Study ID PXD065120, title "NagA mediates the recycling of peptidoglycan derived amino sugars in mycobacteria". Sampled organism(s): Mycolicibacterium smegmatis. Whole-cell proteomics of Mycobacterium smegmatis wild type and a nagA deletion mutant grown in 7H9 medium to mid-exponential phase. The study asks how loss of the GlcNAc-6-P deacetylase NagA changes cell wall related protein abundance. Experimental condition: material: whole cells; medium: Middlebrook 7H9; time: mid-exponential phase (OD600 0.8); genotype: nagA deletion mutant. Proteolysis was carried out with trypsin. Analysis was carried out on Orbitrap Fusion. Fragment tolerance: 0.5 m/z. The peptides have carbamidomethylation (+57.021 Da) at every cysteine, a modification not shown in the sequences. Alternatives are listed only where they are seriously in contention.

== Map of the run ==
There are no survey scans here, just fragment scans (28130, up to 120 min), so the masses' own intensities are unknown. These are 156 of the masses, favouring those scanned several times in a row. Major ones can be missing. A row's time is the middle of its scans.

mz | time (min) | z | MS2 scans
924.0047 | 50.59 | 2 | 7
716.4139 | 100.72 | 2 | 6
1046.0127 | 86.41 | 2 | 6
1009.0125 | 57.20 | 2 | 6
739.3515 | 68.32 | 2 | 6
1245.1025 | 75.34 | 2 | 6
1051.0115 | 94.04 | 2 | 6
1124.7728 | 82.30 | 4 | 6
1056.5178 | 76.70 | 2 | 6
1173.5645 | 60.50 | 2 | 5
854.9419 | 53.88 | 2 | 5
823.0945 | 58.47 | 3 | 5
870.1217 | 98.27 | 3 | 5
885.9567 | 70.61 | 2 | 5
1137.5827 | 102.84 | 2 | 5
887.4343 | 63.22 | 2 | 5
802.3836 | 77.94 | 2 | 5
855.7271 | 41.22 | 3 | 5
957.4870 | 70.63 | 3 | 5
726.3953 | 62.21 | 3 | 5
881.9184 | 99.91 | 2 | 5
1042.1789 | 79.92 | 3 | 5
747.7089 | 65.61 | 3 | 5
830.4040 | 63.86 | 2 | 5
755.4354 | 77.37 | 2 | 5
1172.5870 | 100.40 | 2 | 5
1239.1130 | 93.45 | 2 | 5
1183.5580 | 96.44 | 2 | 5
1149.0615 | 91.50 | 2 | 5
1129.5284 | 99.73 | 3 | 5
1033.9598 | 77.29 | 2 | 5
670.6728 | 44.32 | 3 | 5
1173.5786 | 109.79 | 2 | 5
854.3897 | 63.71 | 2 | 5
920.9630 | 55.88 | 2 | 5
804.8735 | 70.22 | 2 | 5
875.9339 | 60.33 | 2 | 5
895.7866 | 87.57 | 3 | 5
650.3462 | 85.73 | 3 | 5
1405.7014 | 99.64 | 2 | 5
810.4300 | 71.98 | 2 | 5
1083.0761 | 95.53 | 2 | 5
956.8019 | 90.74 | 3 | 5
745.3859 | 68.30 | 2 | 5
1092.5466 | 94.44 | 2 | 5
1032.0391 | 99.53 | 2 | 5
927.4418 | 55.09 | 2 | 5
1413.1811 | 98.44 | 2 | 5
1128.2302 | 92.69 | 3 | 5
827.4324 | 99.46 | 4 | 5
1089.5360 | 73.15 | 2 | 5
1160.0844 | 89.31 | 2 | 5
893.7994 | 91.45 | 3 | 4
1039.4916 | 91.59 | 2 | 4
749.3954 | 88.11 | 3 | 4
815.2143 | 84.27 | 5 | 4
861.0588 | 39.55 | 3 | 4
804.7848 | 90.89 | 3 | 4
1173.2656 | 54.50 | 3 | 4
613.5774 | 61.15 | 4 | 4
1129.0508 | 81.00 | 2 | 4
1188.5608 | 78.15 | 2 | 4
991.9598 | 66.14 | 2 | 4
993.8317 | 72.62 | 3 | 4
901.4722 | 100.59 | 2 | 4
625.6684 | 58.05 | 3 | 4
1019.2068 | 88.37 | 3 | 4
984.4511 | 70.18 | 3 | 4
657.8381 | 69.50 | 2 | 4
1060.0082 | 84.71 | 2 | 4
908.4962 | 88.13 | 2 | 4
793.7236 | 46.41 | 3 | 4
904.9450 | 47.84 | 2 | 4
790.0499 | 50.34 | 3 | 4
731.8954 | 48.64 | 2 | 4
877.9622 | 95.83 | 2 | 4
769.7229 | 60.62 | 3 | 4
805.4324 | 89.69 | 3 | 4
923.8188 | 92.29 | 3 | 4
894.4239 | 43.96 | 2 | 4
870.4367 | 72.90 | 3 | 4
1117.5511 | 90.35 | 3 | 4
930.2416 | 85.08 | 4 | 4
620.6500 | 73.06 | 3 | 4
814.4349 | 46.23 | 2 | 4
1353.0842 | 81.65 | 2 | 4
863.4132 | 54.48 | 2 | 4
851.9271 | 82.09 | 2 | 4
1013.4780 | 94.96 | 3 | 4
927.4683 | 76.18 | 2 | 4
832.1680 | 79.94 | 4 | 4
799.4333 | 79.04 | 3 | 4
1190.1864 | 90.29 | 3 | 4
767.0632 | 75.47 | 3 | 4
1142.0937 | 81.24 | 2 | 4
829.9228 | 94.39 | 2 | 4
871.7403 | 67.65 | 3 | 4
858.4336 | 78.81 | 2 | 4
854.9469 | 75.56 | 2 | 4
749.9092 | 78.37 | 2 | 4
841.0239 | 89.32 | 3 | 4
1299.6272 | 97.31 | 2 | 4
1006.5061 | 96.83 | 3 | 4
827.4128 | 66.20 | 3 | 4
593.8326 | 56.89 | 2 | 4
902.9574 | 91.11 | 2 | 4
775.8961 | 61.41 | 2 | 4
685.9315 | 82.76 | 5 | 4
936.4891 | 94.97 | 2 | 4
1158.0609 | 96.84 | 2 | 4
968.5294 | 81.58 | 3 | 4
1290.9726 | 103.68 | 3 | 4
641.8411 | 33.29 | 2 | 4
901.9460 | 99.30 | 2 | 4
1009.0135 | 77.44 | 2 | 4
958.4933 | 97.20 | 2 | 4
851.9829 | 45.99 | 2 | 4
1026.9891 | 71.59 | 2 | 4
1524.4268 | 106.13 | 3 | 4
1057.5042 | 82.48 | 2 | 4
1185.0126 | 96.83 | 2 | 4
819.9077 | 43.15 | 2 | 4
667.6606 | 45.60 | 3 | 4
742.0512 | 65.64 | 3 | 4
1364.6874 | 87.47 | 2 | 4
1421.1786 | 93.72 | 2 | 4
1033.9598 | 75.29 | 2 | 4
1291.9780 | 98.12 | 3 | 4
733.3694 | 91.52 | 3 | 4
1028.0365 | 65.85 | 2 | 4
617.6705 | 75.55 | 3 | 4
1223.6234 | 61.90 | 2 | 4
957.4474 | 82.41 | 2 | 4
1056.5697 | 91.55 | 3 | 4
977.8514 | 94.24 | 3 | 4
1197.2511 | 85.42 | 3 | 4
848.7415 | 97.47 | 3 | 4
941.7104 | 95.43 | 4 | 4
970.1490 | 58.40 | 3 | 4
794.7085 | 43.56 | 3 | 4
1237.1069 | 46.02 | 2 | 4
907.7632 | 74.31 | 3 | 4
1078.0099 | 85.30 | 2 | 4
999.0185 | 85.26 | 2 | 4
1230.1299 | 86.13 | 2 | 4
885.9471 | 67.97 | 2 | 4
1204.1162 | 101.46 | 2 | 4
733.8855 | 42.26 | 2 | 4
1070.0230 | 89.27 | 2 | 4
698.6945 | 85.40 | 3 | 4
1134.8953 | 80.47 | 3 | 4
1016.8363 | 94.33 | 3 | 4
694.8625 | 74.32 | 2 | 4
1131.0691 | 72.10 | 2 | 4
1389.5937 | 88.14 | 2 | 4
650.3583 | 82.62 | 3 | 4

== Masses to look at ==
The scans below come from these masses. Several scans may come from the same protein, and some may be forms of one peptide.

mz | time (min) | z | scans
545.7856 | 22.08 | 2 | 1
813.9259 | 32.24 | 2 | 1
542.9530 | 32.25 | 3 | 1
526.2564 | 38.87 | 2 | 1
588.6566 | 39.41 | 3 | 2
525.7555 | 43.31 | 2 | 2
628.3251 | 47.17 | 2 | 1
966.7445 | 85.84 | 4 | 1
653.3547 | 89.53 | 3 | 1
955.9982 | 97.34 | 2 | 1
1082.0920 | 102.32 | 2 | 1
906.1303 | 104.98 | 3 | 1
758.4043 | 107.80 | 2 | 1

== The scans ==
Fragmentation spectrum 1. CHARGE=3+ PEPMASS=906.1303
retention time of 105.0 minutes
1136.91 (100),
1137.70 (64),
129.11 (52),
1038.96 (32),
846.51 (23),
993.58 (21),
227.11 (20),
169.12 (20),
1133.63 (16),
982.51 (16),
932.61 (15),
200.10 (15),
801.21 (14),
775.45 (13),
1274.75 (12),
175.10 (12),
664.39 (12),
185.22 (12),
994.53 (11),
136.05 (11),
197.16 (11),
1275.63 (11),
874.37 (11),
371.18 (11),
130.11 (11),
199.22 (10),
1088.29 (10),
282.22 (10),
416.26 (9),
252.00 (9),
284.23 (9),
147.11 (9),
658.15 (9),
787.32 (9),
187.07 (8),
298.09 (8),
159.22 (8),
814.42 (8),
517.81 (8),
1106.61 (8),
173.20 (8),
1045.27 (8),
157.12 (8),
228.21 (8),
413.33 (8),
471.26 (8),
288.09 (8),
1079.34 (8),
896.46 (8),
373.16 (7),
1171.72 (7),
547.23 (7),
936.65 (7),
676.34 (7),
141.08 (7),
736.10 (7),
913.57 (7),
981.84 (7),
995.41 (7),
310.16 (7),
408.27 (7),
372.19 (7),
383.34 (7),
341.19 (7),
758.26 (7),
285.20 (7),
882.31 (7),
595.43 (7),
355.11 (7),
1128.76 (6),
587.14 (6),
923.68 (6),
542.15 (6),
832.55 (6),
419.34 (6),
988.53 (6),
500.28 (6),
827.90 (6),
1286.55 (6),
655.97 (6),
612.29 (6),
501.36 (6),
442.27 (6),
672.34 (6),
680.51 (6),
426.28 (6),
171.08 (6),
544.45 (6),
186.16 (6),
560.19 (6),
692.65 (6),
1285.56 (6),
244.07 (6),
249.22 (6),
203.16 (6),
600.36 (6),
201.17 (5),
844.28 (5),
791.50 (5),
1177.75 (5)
Matches:
1) ETADLLQHTSFAQPALFAVEMGLAR: strong
From: Polyketide synthase (pks, Q3L885)
Marked peaks:
- y(1), 175.10
- y(4), 416.26
- y(6), 676.34
- y(7), 775.45
- y(8), 846.51
- y(9), 993.58
- y(10), 1106.61
- y(11), 1177.75
- y(12), 1274.75
- b(12)^2+, 658.15
- y(1)-H2O, 157.12
- b(3)-H2O, 284.23
- a(2), 203.16
- y(9) isotope, 994.53
- y(12) isotope, 1275.63

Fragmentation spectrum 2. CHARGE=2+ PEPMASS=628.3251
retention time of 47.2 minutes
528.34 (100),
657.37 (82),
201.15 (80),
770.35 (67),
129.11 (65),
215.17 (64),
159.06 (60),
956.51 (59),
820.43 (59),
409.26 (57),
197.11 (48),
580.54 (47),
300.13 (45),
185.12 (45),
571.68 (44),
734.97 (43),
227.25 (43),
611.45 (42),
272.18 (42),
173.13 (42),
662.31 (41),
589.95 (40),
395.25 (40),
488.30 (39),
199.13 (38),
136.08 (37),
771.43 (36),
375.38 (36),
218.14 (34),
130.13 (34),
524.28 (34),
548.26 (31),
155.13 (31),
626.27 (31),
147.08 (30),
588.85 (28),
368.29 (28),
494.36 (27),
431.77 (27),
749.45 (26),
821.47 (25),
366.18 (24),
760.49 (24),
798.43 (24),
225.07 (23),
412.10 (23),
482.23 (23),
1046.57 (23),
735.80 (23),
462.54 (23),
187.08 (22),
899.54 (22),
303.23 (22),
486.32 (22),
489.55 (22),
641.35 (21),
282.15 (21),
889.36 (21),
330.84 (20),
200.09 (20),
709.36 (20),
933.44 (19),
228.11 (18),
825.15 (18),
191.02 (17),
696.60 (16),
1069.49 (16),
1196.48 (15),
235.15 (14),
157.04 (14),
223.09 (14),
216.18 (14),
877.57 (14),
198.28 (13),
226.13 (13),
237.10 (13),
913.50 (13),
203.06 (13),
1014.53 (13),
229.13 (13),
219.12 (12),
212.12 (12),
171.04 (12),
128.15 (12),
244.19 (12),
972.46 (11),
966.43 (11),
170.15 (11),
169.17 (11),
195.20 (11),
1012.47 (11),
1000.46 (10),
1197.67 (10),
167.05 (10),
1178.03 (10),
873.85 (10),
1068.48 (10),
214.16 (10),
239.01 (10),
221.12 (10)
Matches:
1) EAVWIEPQQR: very strong
From: Polyketide synthase (pks, Q3L885)
Marked peaks:
- y(2), 303.23
- y(4), 528.34
- y(5), 657.37
- y(6), 770.35
- y(7), 956.51
- b(2), 201.15
- b(3), 300.13
- b(4), 486.32
- b(3)-H2O, 282.15
- a(2), 173.13
- a(3), 272.18
- imm W, 159.06
- y(6) isotope, 771.43

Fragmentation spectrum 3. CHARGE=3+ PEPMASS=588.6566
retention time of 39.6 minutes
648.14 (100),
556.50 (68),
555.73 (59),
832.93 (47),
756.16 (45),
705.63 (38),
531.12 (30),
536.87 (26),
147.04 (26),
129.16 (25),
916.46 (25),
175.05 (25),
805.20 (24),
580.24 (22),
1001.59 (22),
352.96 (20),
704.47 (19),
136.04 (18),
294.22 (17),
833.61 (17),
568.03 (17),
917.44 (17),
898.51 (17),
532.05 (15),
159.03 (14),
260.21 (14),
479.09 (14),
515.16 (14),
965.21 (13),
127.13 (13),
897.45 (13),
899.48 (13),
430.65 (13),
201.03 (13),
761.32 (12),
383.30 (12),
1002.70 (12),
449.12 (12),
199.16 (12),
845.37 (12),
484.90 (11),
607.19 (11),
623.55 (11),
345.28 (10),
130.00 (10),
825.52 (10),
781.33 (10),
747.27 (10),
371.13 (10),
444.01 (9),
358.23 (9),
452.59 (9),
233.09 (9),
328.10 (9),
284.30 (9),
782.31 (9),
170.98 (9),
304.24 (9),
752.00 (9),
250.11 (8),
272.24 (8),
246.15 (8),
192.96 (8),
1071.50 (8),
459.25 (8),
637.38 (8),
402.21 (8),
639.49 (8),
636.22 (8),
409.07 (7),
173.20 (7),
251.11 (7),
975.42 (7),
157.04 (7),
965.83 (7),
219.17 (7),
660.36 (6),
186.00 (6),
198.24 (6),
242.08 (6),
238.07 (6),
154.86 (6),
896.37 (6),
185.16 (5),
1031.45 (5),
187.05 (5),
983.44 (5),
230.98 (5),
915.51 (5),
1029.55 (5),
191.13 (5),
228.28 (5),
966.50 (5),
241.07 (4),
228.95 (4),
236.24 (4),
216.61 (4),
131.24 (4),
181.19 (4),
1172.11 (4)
Matches:
1) VGPTDHRPVTPTIAFR: very strong
From: Ribonuclease Z (rnz, A0R0Z8)
Marked peaks:
- y(1), 175.05
- y(6), 704.47
- y(6)^2+, 352.96
- y(9), 1001.59
- y(11)^2+, 648.14
- y(12)^2+, 705.63
- y(13)^2+, 756.16
- y(14)^3+, 536.87
- y(15)^2+, 832.93
- y(15)^3+, 555.73
- b(8)^2+, 430.65
- b(10)^2+, 531.12
- a(2), 129.16
- b(6) or y(5), 607.19
- y(9) isotope, 1002.70

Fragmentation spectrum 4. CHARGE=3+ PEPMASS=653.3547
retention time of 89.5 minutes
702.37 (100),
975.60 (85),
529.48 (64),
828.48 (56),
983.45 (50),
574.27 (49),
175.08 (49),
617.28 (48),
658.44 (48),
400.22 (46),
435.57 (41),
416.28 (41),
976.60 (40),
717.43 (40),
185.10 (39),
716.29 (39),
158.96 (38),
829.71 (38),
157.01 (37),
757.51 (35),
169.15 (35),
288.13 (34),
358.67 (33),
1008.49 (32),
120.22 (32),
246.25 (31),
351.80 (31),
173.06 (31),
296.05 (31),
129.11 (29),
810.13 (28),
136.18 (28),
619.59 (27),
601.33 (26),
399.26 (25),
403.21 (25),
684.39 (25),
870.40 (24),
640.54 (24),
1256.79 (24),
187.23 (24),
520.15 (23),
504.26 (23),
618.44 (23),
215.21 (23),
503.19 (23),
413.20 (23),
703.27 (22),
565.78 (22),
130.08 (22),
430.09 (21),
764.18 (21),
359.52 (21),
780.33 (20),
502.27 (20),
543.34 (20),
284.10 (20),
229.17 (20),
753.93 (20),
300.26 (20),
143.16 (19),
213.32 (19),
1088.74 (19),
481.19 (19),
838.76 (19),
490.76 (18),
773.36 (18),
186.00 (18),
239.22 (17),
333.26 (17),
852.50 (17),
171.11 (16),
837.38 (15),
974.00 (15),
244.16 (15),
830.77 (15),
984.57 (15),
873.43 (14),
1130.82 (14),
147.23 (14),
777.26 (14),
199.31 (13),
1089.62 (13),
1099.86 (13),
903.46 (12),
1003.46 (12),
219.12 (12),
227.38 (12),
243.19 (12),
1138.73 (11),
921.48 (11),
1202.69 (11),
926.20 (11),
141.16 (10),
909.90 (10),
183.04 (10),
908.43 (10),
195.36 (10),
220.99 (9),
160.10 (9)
Matches:
1) HTTYAQPALFAVELGLAR: very strong
From: Polyketide synthase (pks, Q3L885)
Marked peaks:
- y(1), 175.08
- y(2), 246.25
- y(4), 416.28
- y(5), 529.48
- y(6), 658.44
- y(7), 757.51
- y(8), 828.48
- y(9), 975.60
- y(10), 1088.74
- y(12), 1256.79
- y(15)^2+, 810.13
- b(2), 239.22
- b(4), 503.19
- b(5), 574.27
- b(5)^2+, 288.13
- b(6), 702.37
- b(6)^2+, 351.80
- b(7)^2+, 400.22
- b(8), 870.40
- b(9), 983.45
- b(10)^2+, 565.78
- b(11)^2+, 601.33
- y(2)-NH3, 229.17
- y(4)-NH3, 399.26
- imm Y, 136.18
- b(6) isotope, 703.27
- y(9) isotope, 976.60
- b(9) isotope, 984.57
- y(10) isotope, 1089.62

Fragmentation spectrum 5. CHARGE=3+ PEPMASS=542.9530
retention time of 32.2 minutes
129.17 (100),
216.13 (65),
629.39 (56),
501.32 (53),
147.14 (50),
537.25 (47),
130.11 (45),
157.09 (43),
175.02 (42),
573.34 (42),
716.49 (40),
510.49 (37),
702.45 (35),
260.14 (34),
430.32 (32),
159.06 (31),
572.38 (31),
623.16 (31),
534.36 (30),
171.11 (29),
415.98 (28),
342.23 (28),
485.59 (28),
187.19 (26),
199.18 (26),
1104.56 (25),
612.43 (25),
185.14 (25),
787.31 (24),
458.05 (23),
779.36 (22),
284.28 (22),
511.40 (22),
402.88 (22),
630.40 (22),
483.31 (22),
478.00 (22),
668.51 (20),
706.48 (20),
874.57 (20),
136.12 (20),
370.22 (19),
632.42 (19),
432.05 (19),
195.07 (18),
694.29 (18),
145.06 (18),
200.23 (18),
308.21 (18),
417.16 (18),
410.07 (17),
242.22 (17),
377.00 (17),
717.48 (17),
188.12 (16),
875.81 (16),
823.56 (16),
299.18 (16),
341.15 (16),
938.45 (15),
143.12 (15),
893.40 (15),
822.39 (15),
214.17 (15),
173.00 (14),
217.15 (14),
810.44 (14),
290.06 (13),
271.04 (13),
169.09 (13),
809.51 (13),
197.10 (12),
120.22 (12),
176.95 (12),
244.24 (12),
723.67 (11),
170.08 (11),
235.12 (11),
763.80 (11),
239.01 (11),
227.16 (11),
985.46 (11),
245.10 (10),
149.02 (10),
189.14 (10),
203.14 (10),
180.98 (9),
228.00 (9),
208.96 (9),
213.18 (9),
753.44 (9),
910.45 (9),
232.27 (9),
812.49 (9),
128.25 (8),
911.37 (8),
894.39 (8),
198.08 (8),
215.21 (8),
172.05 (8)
Matches:
1) TNIGHTESASGAAGLIK: very strong
From: Polyketide synthase (pks, Q3L885)
Marked peaks:
- y(1), 147.14
- y(2), 260.14
- y(4), 430.32
- y(5), 501.32
- y(6), 572.38
- y(7), 629.39
- y(8), 716.49
- y(10), 874.57
- y(12), 1104.56
- y(15)^2+, 706.48
- b(2), 216.13
- b(7), 753.44
- y(1)-H2O, 129.17
- y(2)-H2O, 242.22
- y(5)-H2O, 483.31
- b(8)-H2O, 822.39
- b(9)-H2O, 893.40
- precursor-H2O^3+, 537.25
- y(7) isotope, 630.40
- y(8) isotope, 717.48
- b(9)-H2O isotope, 894.39

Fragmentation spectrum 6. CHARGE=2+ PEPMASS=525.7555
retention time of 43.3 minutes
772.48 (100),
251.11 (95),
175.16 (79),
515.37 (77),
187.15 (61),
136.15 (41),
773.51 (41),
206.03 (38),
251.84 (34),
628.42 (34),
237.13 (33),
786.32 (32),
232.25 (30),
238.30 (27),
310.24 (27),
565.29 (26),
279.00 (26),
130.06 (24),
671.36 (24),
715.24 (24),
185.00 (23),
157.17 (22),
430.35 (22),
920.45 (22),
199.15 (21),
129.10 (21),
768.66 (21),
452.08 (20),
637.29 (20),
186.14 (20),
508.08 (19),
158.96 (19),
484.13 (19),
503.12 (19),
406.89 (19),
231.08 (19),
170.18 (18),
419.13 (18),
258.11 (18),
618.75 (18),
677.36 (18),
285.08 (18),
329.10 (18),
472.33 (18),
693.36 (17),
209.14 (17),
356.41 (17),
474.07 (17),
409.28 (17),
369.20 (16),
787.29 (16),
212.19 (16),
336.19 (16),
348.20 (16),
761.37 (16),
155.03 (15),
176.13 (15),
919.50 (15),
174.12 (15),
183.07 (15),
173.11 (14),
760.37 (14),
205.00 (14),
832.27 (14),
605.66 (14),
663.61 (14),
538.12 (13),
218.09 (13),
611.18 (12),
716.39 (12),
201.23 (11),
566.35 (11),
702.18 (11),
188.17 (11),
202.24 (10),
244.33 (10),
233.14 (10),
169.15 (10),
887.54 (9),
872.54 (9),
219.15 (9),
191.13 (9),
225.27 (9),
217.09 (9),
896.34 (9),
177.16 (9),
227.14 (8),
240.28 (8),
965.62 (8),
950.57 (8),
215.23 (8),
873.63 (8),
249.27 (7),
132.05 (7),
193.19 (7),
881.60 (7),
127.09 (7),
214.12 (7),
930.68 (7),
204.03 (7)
Matches:
1) MFGSLPEGGR: very strong
From: Polyketide synthase (pks, Q3L885)
Marked peaks:
- y(1), 175.16
- y(2), 232.25
- y(5), 515.37
- y(6), 628.42
- y(8), 772.48
- y(9), 919.50
- b(3), 336.19
- y(1)-H2O, 157.17
- y(2)-H2O, 214.12
- y(2)-NH3, 215.23
- y(5)-H2O^2+, 249.27
- a(2), 251.11
- y(8) isotope, 773.51

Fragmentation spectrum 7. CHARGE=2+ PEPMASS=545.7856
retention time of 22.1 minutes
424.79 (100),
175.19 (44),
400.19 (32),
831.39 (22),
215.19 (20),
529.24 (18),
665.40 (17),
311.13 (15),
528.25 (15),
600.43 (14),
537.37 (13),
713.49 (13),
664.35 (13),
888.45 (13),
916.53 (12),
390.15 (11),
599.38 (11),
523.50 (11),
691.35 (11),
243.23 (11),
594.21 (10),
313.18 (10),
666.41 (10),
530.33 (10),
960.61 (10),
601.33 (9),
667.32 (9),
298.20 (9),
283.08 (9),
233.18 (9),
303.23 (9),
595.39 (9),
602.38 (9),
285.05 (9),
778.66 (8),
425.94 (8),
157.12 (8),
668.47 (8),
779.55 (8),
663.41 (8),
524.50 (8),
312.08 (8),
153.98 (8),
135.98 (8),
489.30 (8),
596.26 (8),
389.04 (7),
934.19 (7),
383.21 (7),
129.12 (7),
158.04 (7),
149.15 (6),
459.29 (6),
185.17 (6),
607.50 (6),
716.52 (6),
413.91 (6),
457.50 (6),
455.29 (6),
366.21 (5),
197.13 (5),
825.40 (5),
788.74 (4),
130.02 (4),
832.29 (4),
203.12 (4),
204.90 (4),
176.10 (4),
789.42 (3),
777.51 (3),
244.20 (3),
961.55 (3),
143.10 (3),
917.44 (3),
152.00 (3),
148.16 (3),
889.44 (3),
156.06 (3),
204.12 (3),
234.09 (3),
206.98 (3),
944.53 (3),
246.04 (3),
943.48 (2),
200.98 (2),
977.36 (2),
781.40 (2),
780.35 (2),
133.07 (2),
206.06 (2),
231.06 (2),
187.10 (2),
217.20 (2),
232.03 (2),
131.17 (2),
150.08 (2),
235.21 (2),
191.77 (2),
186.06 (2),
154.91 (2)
Matches:
1) LEYREPQR: very strong
From: Polyketide synthase (pks, Q3L885)
Marked peaks:
- y(1), 175.19
- y(2), 303.23
- y(3), 400.19
- y(4), 529.24
- y(6)^2+, 424.79
- b(2), 243.23
- b(5), 691.35
- b(7), 916.53
- y(1)-H2O, 157.12
- y(3)-NH3, 383.21
- y(6)-NH3, 831.39
- a(2), 215.19
- imm Y, 135.98
- y(6)-NH3 isotope, 832.29
- b(7) isotope, 917.44

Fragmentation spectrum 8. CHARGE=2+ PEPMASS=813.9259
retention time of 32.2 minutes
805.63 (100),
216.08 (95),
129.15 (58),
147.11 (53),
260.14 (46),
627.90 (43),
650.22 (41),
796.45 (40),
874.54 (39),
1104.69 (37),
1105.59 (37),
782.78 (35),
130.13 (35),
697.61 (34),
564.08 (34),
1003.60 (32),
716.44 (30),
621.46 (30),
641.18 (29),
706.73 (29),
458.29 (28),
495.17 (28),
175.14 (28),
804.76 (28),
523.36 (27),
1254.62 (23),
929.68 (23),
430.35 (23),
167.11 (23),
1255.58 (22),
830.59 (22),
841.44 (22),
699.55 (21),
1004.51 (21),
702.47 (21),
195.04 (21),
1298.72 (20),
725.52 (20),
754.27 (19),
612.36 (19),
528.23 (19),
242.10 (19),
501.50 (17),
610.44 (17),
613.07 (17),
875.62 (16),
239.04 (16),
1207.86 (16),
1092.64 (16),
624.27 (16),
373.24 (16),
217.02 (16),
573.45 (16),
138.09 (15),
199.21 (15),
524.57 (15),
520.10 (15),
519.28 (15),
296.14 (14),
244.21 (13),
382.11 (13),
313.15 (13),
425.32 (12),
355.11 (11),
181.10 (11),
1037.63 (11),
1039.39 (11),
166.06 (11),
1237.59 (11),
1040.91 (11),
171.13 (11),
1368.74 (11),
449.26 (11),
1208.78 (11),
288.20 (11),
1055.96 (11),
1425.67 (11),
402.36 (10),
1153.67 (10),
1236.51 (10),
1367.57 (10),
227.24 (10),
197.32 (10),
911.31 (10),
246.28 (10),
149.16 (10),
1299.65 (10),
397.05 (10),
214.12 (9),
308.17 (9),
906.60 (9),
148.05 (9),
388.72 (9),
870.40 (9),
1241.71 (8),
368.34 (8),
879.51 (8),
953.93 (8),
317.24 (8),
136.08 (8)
Same neutral mass as scan 5, at another charge and at about the same time. Recurring here: scan 5's b(2), y(1), y(2), y(4), y(5), y(8), y(10) and y(12).
Matches:
1) TNIGHTESASGAAGLIK: very strong
From: Polyketide synthase (pks, Q3L885)
Marked peaks:
- y(1), 147.11
- y(2), 260.14
- y(3), 373.24
- y(4), 430.35
- y(5), 501.50
- y(8), 716.44
- y(10), 874.54
- y(11), 1003.60
- y(12), 1104.69
- y(13), 1241.71
- y(13)^2+, 621.46
- y(14), 1298.72
- y(14)^2+, 650.22
- b(2), 216.08
- b(5), 523.36
- b(6), 624.27
- b(12)^2+, 564.08
- b(14), 1254.62
- b(14)^2+, 627.90
- y(1)-H2O, 129.15
- b(4)-H2O, 368.34
- b(14)-H2O, 1236.51
- b(14)-NH3, 1237.59
- y(7)-NH3 or y(13)-H2O^2+, 612.36
- y(10) isotope, 875.62
- y(11) isotope, 1004.51
- b(14) isotope, 1255.58
- y(14) isotope, 1299.65

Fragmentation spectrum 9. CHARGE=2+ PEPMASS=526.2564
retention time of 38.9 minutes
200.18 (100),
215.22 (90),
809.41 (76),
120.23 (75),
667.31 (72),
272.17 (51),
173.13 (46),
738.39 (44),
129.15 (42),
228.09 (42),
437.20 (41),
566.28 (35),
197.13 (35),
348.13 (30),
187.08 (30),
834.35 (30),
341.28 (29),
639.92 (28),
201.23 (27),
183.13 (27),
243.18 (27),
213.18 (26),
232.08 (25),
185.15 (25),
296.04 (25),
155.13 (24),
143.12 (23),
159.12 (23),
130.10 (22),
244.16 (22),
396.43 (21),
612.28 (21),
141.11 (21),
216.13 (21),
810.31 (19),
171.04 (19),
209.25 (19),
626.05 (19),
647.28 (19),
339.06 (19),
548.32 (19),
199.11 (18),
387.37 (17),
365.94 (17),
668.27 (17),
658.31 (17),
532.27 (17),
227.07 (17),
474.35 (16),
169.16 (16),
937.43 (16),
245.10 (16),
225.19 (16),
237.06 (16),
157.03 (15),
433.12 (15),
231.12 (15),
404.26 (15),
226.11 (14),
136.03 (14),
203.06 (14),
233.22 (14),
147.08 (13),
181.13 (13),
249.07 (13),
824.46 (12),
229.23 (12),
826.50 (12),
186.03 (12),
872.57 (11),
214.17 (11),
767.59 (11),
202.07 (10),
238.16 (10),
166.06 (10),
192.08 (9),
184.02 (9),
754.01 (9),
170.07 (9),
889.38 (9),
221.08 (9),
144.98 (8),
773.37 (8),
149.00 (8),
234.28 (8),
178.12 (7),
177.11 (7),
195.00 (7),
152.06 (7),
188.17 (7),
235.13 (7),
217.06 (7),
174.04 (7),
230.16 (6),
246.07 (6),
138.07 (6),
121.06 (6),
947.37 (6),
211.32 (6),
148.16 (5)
Matches:
1) ELAATEFDR: very strong
From: Ribonuclease Z (rnz, A0R0Z8)
Marked peaks:
- y(3), 437.20
- y(4), 566.28
- y(5), 667.31
- y(6), 738.39
- y(7), 809.41
- b(2), 243.18
- y(2)-H2O, 272.17
- y(4)-H2O, 548.32
- b(2)-H2O, 225.19
- a(2), 215.22
- imm F, 120.23
- y(5) isotope, 668.27
- y(7) isotope, 810.31

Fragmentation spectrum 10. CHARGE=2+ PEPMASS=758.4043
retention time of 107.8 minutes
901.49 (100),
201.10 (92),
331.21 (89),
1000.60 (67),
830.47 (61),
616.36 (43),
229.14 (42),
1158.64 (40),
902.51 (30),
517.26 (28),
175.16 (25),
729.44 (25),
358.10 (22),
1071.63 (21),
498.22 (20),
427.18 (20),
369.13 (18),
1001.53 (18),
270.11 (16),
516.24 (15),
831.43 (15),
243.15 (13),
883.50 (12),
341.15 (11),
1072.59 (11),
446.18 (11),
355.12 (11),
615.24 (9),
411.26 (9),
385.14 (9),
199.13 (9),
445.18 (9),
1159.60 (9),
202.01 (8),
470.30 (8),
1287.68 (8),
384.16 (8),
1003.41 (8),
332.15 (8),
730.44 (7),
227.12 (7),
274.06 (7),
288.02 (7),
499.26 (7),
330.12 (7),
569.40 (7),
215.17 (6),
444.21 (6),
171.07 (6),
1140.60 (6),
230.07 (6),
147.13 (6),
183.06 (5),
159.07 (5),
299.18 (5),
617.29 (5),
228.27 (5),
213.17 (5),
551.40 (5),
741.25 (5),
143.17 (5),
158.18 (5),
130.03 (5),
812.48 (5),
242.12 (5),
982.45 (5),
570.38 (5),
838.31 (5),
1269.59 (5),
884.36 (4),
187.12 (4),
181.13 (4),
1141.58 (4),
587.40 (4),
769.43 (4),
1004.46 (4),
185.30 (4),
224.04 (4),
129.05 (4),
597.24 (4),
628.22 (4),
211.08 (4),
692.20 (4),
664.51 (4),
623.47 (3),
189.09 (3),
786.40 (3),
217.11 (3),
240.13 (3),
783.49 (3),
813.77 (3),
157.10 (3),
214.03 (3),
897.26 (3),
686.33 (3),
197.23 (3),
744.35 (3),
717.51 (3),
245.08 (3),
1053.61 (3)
Matches:
1) DLESAVATLVADGVR: very strong
From: Polyketide synthase (pks, Q3L885)
Marked peaks:
- y(1), 175.16
- y(3), 331.21
- y(4), 446.18
- y(5), 517.26
- y(6), 616.36
- y(7), 729.44
- y(8), 830.47
- y(9), 901.49
- y(10), 1000.60
- y(11), 1071.63
- y(12), 1158.64
- y(13), 1287.68
- b(2), 229.14
- b(3), 358.10
- b(4), 445.18
- b(5), 516.24
- b(6), 615.24
- b(7), 686.33
- y(1)-H2O, 157.10
- y(1)-NH3, 158.18
- y(8)-H2O, 812.48
- y(9)-H2O, 883.50
- y(11)-H2O, 1053.61
- y(12)-H2O, 1140.60
- y(13)-H2O, 1269.59
- b(2)-H2O, 211.08
- b(3)-NH3, 341.15
- b(4)-H2O, 427.18
- b(5)-H2O, 498.22
- b(6)-H2O, 597.24
- b(8)-H2O, 769.43
- a(2), 201.10
- a(3), 330.12
- a(6), 587.40
- y(6) isotope, 617.29
- y(7) isotope, 730.44
- y(8) isotope, 831.43
- y(9)-H2O isotope, 884.36
- y(9) isotope, 902.51
- y(10) isotope, 1001.53
- y(11) isotope, 1072.59
- y(12) isotope, 1159.60

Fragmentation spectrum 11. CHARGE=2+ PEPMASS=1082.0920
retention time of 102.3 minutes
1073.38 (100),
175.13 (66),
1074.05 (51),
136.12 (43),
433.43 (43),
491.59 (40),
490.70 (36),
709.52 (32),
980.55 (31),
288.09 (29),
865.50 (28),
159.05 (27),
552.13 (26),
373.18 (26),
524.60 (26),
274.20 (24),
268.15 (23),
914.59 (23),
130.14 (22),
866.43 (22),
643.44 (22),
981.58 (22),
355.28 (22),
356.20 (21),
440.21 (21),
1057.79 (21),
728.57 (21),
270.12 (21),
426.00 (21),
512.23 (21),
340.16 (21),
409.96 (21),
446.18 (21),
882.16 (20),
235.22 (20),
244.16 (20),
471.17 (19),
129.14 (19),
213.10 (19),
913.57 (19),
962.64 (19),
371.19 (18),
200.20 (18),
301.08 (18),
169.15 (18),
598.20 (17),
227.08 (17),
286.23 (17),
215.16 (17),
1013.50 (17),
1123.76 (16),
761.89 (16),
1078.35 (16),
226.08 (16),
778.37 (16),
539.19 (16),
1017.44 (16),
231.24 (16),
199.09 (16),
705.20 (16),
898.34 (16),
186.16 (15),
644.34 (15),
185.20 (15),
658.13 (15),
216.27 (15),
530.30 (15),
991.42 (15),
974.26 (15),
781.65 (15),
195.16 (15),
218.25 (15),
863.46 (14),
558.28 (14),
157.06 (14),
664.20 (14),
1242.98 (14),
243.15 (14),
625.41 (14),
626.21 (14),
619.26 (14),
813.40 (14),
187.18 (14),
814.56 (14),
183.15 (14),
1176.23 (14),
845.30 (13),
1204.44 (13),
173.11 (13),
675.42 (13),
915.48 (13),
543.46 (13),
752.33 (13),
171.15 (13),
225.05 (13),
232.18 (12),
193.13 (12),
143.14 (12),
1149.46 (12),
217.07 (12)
Matches:
1) ESAIELLGALADDRPAPGLVR: very strong
From: Polyketide synthase (pks, Q3L885)
Marked peaks:
- y(1), 175.13
- y(2), 274.20
- y(7), 709.52
- y(8), 865.50
- y(9), 980.55
- y(17)^2+, 882.16
- y(19)^2+, 974.26
- b(2), 217.07
- b(3), 288.09
- b(5), 530.30
- b(6), 643.44
- b(8), 813.40
- b(2)-H2O, 199.09
- b(3)-H2O, 270.12
- b(5)-H2O, 512.23
- b(6)-H2O, 625.41
- a(4), 373.18
- precursor-H2O^2+, 1073.38
- precursor-NH3^2+, 1074.05
- y(9) isotope, 981.58

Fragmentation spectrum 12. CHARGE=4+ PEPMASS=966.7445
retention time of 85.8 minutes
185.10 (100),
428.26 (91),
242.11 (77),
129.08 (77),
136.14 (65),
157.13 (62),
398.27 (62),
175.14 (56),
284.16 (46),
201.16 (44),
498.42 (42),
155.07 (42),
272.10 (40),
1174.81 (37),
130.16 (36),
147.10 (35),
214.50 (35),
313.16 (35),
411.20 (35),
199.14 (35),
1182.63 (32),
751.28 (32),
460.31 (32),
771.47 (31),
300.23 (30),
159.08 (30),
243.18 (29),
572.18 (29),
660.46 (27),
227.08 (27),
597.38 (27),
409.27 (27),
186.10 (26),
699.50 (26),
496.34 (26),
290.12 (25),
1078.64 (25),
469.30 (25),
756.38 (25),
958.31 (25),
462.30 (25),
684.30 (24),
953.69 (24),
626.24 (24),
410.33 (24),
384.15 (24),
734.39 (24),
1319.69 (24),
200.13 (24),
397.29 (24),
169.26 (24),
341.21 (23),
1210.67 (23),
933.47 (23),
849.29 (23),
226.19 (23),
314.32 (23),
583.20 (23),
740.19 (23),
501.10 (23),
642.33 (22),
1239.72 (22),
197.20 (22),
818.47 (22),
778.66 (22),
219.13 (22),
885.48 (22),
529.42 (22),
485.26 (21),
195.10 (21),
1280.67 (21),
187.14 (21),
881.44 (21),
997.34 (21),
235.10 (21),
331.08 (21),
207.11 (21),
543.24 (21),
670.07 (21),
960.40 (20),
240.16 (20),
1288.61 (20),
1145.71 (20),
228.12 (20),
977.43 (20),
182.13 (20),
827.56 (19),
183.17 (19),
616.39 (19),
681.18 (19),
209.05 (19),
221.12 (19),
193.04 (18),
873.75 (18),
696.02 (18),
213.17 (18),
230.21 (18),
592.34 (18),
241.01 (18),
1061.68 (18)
Matches:
1) IAGVSSFGFAGTNAHVILEEAPAVGTPATTEPVEDPRR: strong
From: Polyketide synthase (pks, Q3L885)
Marked peaks:
- y(1), 175.14
- y(2), 331.08
- y(4), 543.24
- y(6), 771.47
- y(20)^2+, 1061.68
- y(22)^2+, 1174.81
- b(2), 185.10
- b(3), 242.11
- b(4), 341.21
- b(14), 1280.67
- a(2) or y(1)-H2O, 157.13
- y(3) or b(5), 428.26

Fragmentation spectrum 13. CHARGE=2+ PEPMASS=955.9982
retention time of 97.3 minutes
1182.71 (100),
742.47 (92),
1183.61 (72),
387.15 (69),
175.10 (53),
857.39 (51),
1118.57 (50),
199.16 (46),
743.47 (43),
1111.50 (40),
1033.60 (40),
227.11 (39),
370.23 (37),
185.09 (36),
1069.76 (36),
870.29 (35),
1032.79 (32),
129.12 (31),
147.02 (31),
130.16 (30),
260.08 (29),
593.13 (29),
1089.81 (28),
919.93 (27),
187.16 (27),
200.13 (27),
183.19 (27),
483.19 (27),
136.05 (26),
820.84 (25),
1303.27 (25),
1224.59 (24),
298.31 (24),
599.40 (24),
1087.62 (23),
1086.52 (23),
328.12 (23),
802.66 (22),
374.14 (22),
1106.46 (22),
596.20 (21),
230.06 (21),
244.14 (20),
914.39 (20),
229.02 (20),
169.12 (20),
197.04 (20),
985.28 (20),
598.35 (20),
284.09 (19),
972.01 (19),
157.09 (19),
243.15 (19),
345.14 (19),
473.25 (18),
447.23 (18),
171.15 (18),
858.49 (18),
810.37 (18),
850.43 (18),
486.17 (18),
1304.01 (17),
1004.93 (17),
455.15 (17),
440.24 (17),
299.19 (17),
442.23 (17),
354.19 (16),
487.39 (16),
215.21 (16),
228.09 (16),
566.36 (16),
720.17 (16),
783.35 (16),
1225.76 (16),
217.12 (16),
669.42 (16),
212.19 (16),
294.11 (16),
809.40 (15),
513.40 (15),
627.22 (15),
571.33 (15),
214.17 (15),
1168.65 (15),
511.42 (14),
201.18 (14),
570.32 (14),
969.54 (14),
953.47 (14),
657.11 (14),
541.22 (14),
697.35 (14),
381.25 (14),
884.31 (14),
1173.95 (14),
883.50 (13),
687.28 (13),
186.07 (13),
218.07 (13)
Matches:
1) MIEVTLLGTGSPIPDPDR: strong
From: Ribonuclease Z (rnz, A0R0Z8)
Marked peaks:
- y(1), 175.10
- y(3), 387.15
- y(5), 599.40
- y(7), 809.40
- y(9), 953.47
- y(11), 1111.50
- y(12), 1224.59
- b(3), 374.14
- b(4), 473.25
- b(6), 687.28
- b(8), 857.39
- y(1)-H2O, 157.09
- b(2)-H2O, 227.11
- b(4)-H2O, 455.15
- a(2), 217.12
- b(6)-H2O or y(13)^2+, 669.42
- b(8) isotope, 858.49
- y(12) isotope, 1225.76

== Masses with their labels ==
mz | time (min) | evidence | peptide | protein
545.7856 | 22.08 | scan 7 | LEYREPQR | pks
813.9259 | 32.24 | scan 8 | TNIGHTESASGAAGLIK | pks
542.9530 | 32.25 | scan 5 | TNIGHTESASGAAGLIK | pks
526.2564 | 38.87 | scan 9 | ELAATEFDR | rnz
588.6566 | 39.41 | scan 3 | VGPTDHRPVTPTIAFR | rnz
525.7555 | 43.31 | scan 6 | MFGSLPEGGR | pks
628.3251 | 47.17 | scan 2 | EAVWIEPQQR | pks
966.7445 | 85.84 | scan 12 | IAGVSSFGFAGTNAHVILEEAPAVGTPATTEPVEDPRR | pks
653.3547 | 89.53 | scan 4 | HTTYAQPALFAVELGLAR | pks
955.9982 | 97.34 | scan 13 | MIEVTLLGTGSPIPDPDR | rnz
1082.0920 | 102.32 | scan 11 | ESAIELLGALADDRPAPGLVR | pks
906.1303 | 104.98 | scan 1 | ETADLLQHTSFAQPALFAVEMGLAR | pks
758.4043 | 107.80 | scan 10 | DLESAVATLVADGVR | pks

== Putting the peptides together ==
- Scans 1, 2, 4, 5, 6, 7, 8, 10, 11 and 12: 9 peptides of Polyketide synthase (pks, Q3L885). These scans cover residues 418-455, 514-534, 607-624, 716-730, 759-766, 1640-1649, 1902-1918, 2152-2176 and 2220-2229 of its 3652 residues.
- Scans 3, 9 and 13: 3 peptides of Ribonuclease Z (rnz, A0R0Z8). These scans cover residues 1-18, 148-163 and 255-263 of its 286 residues.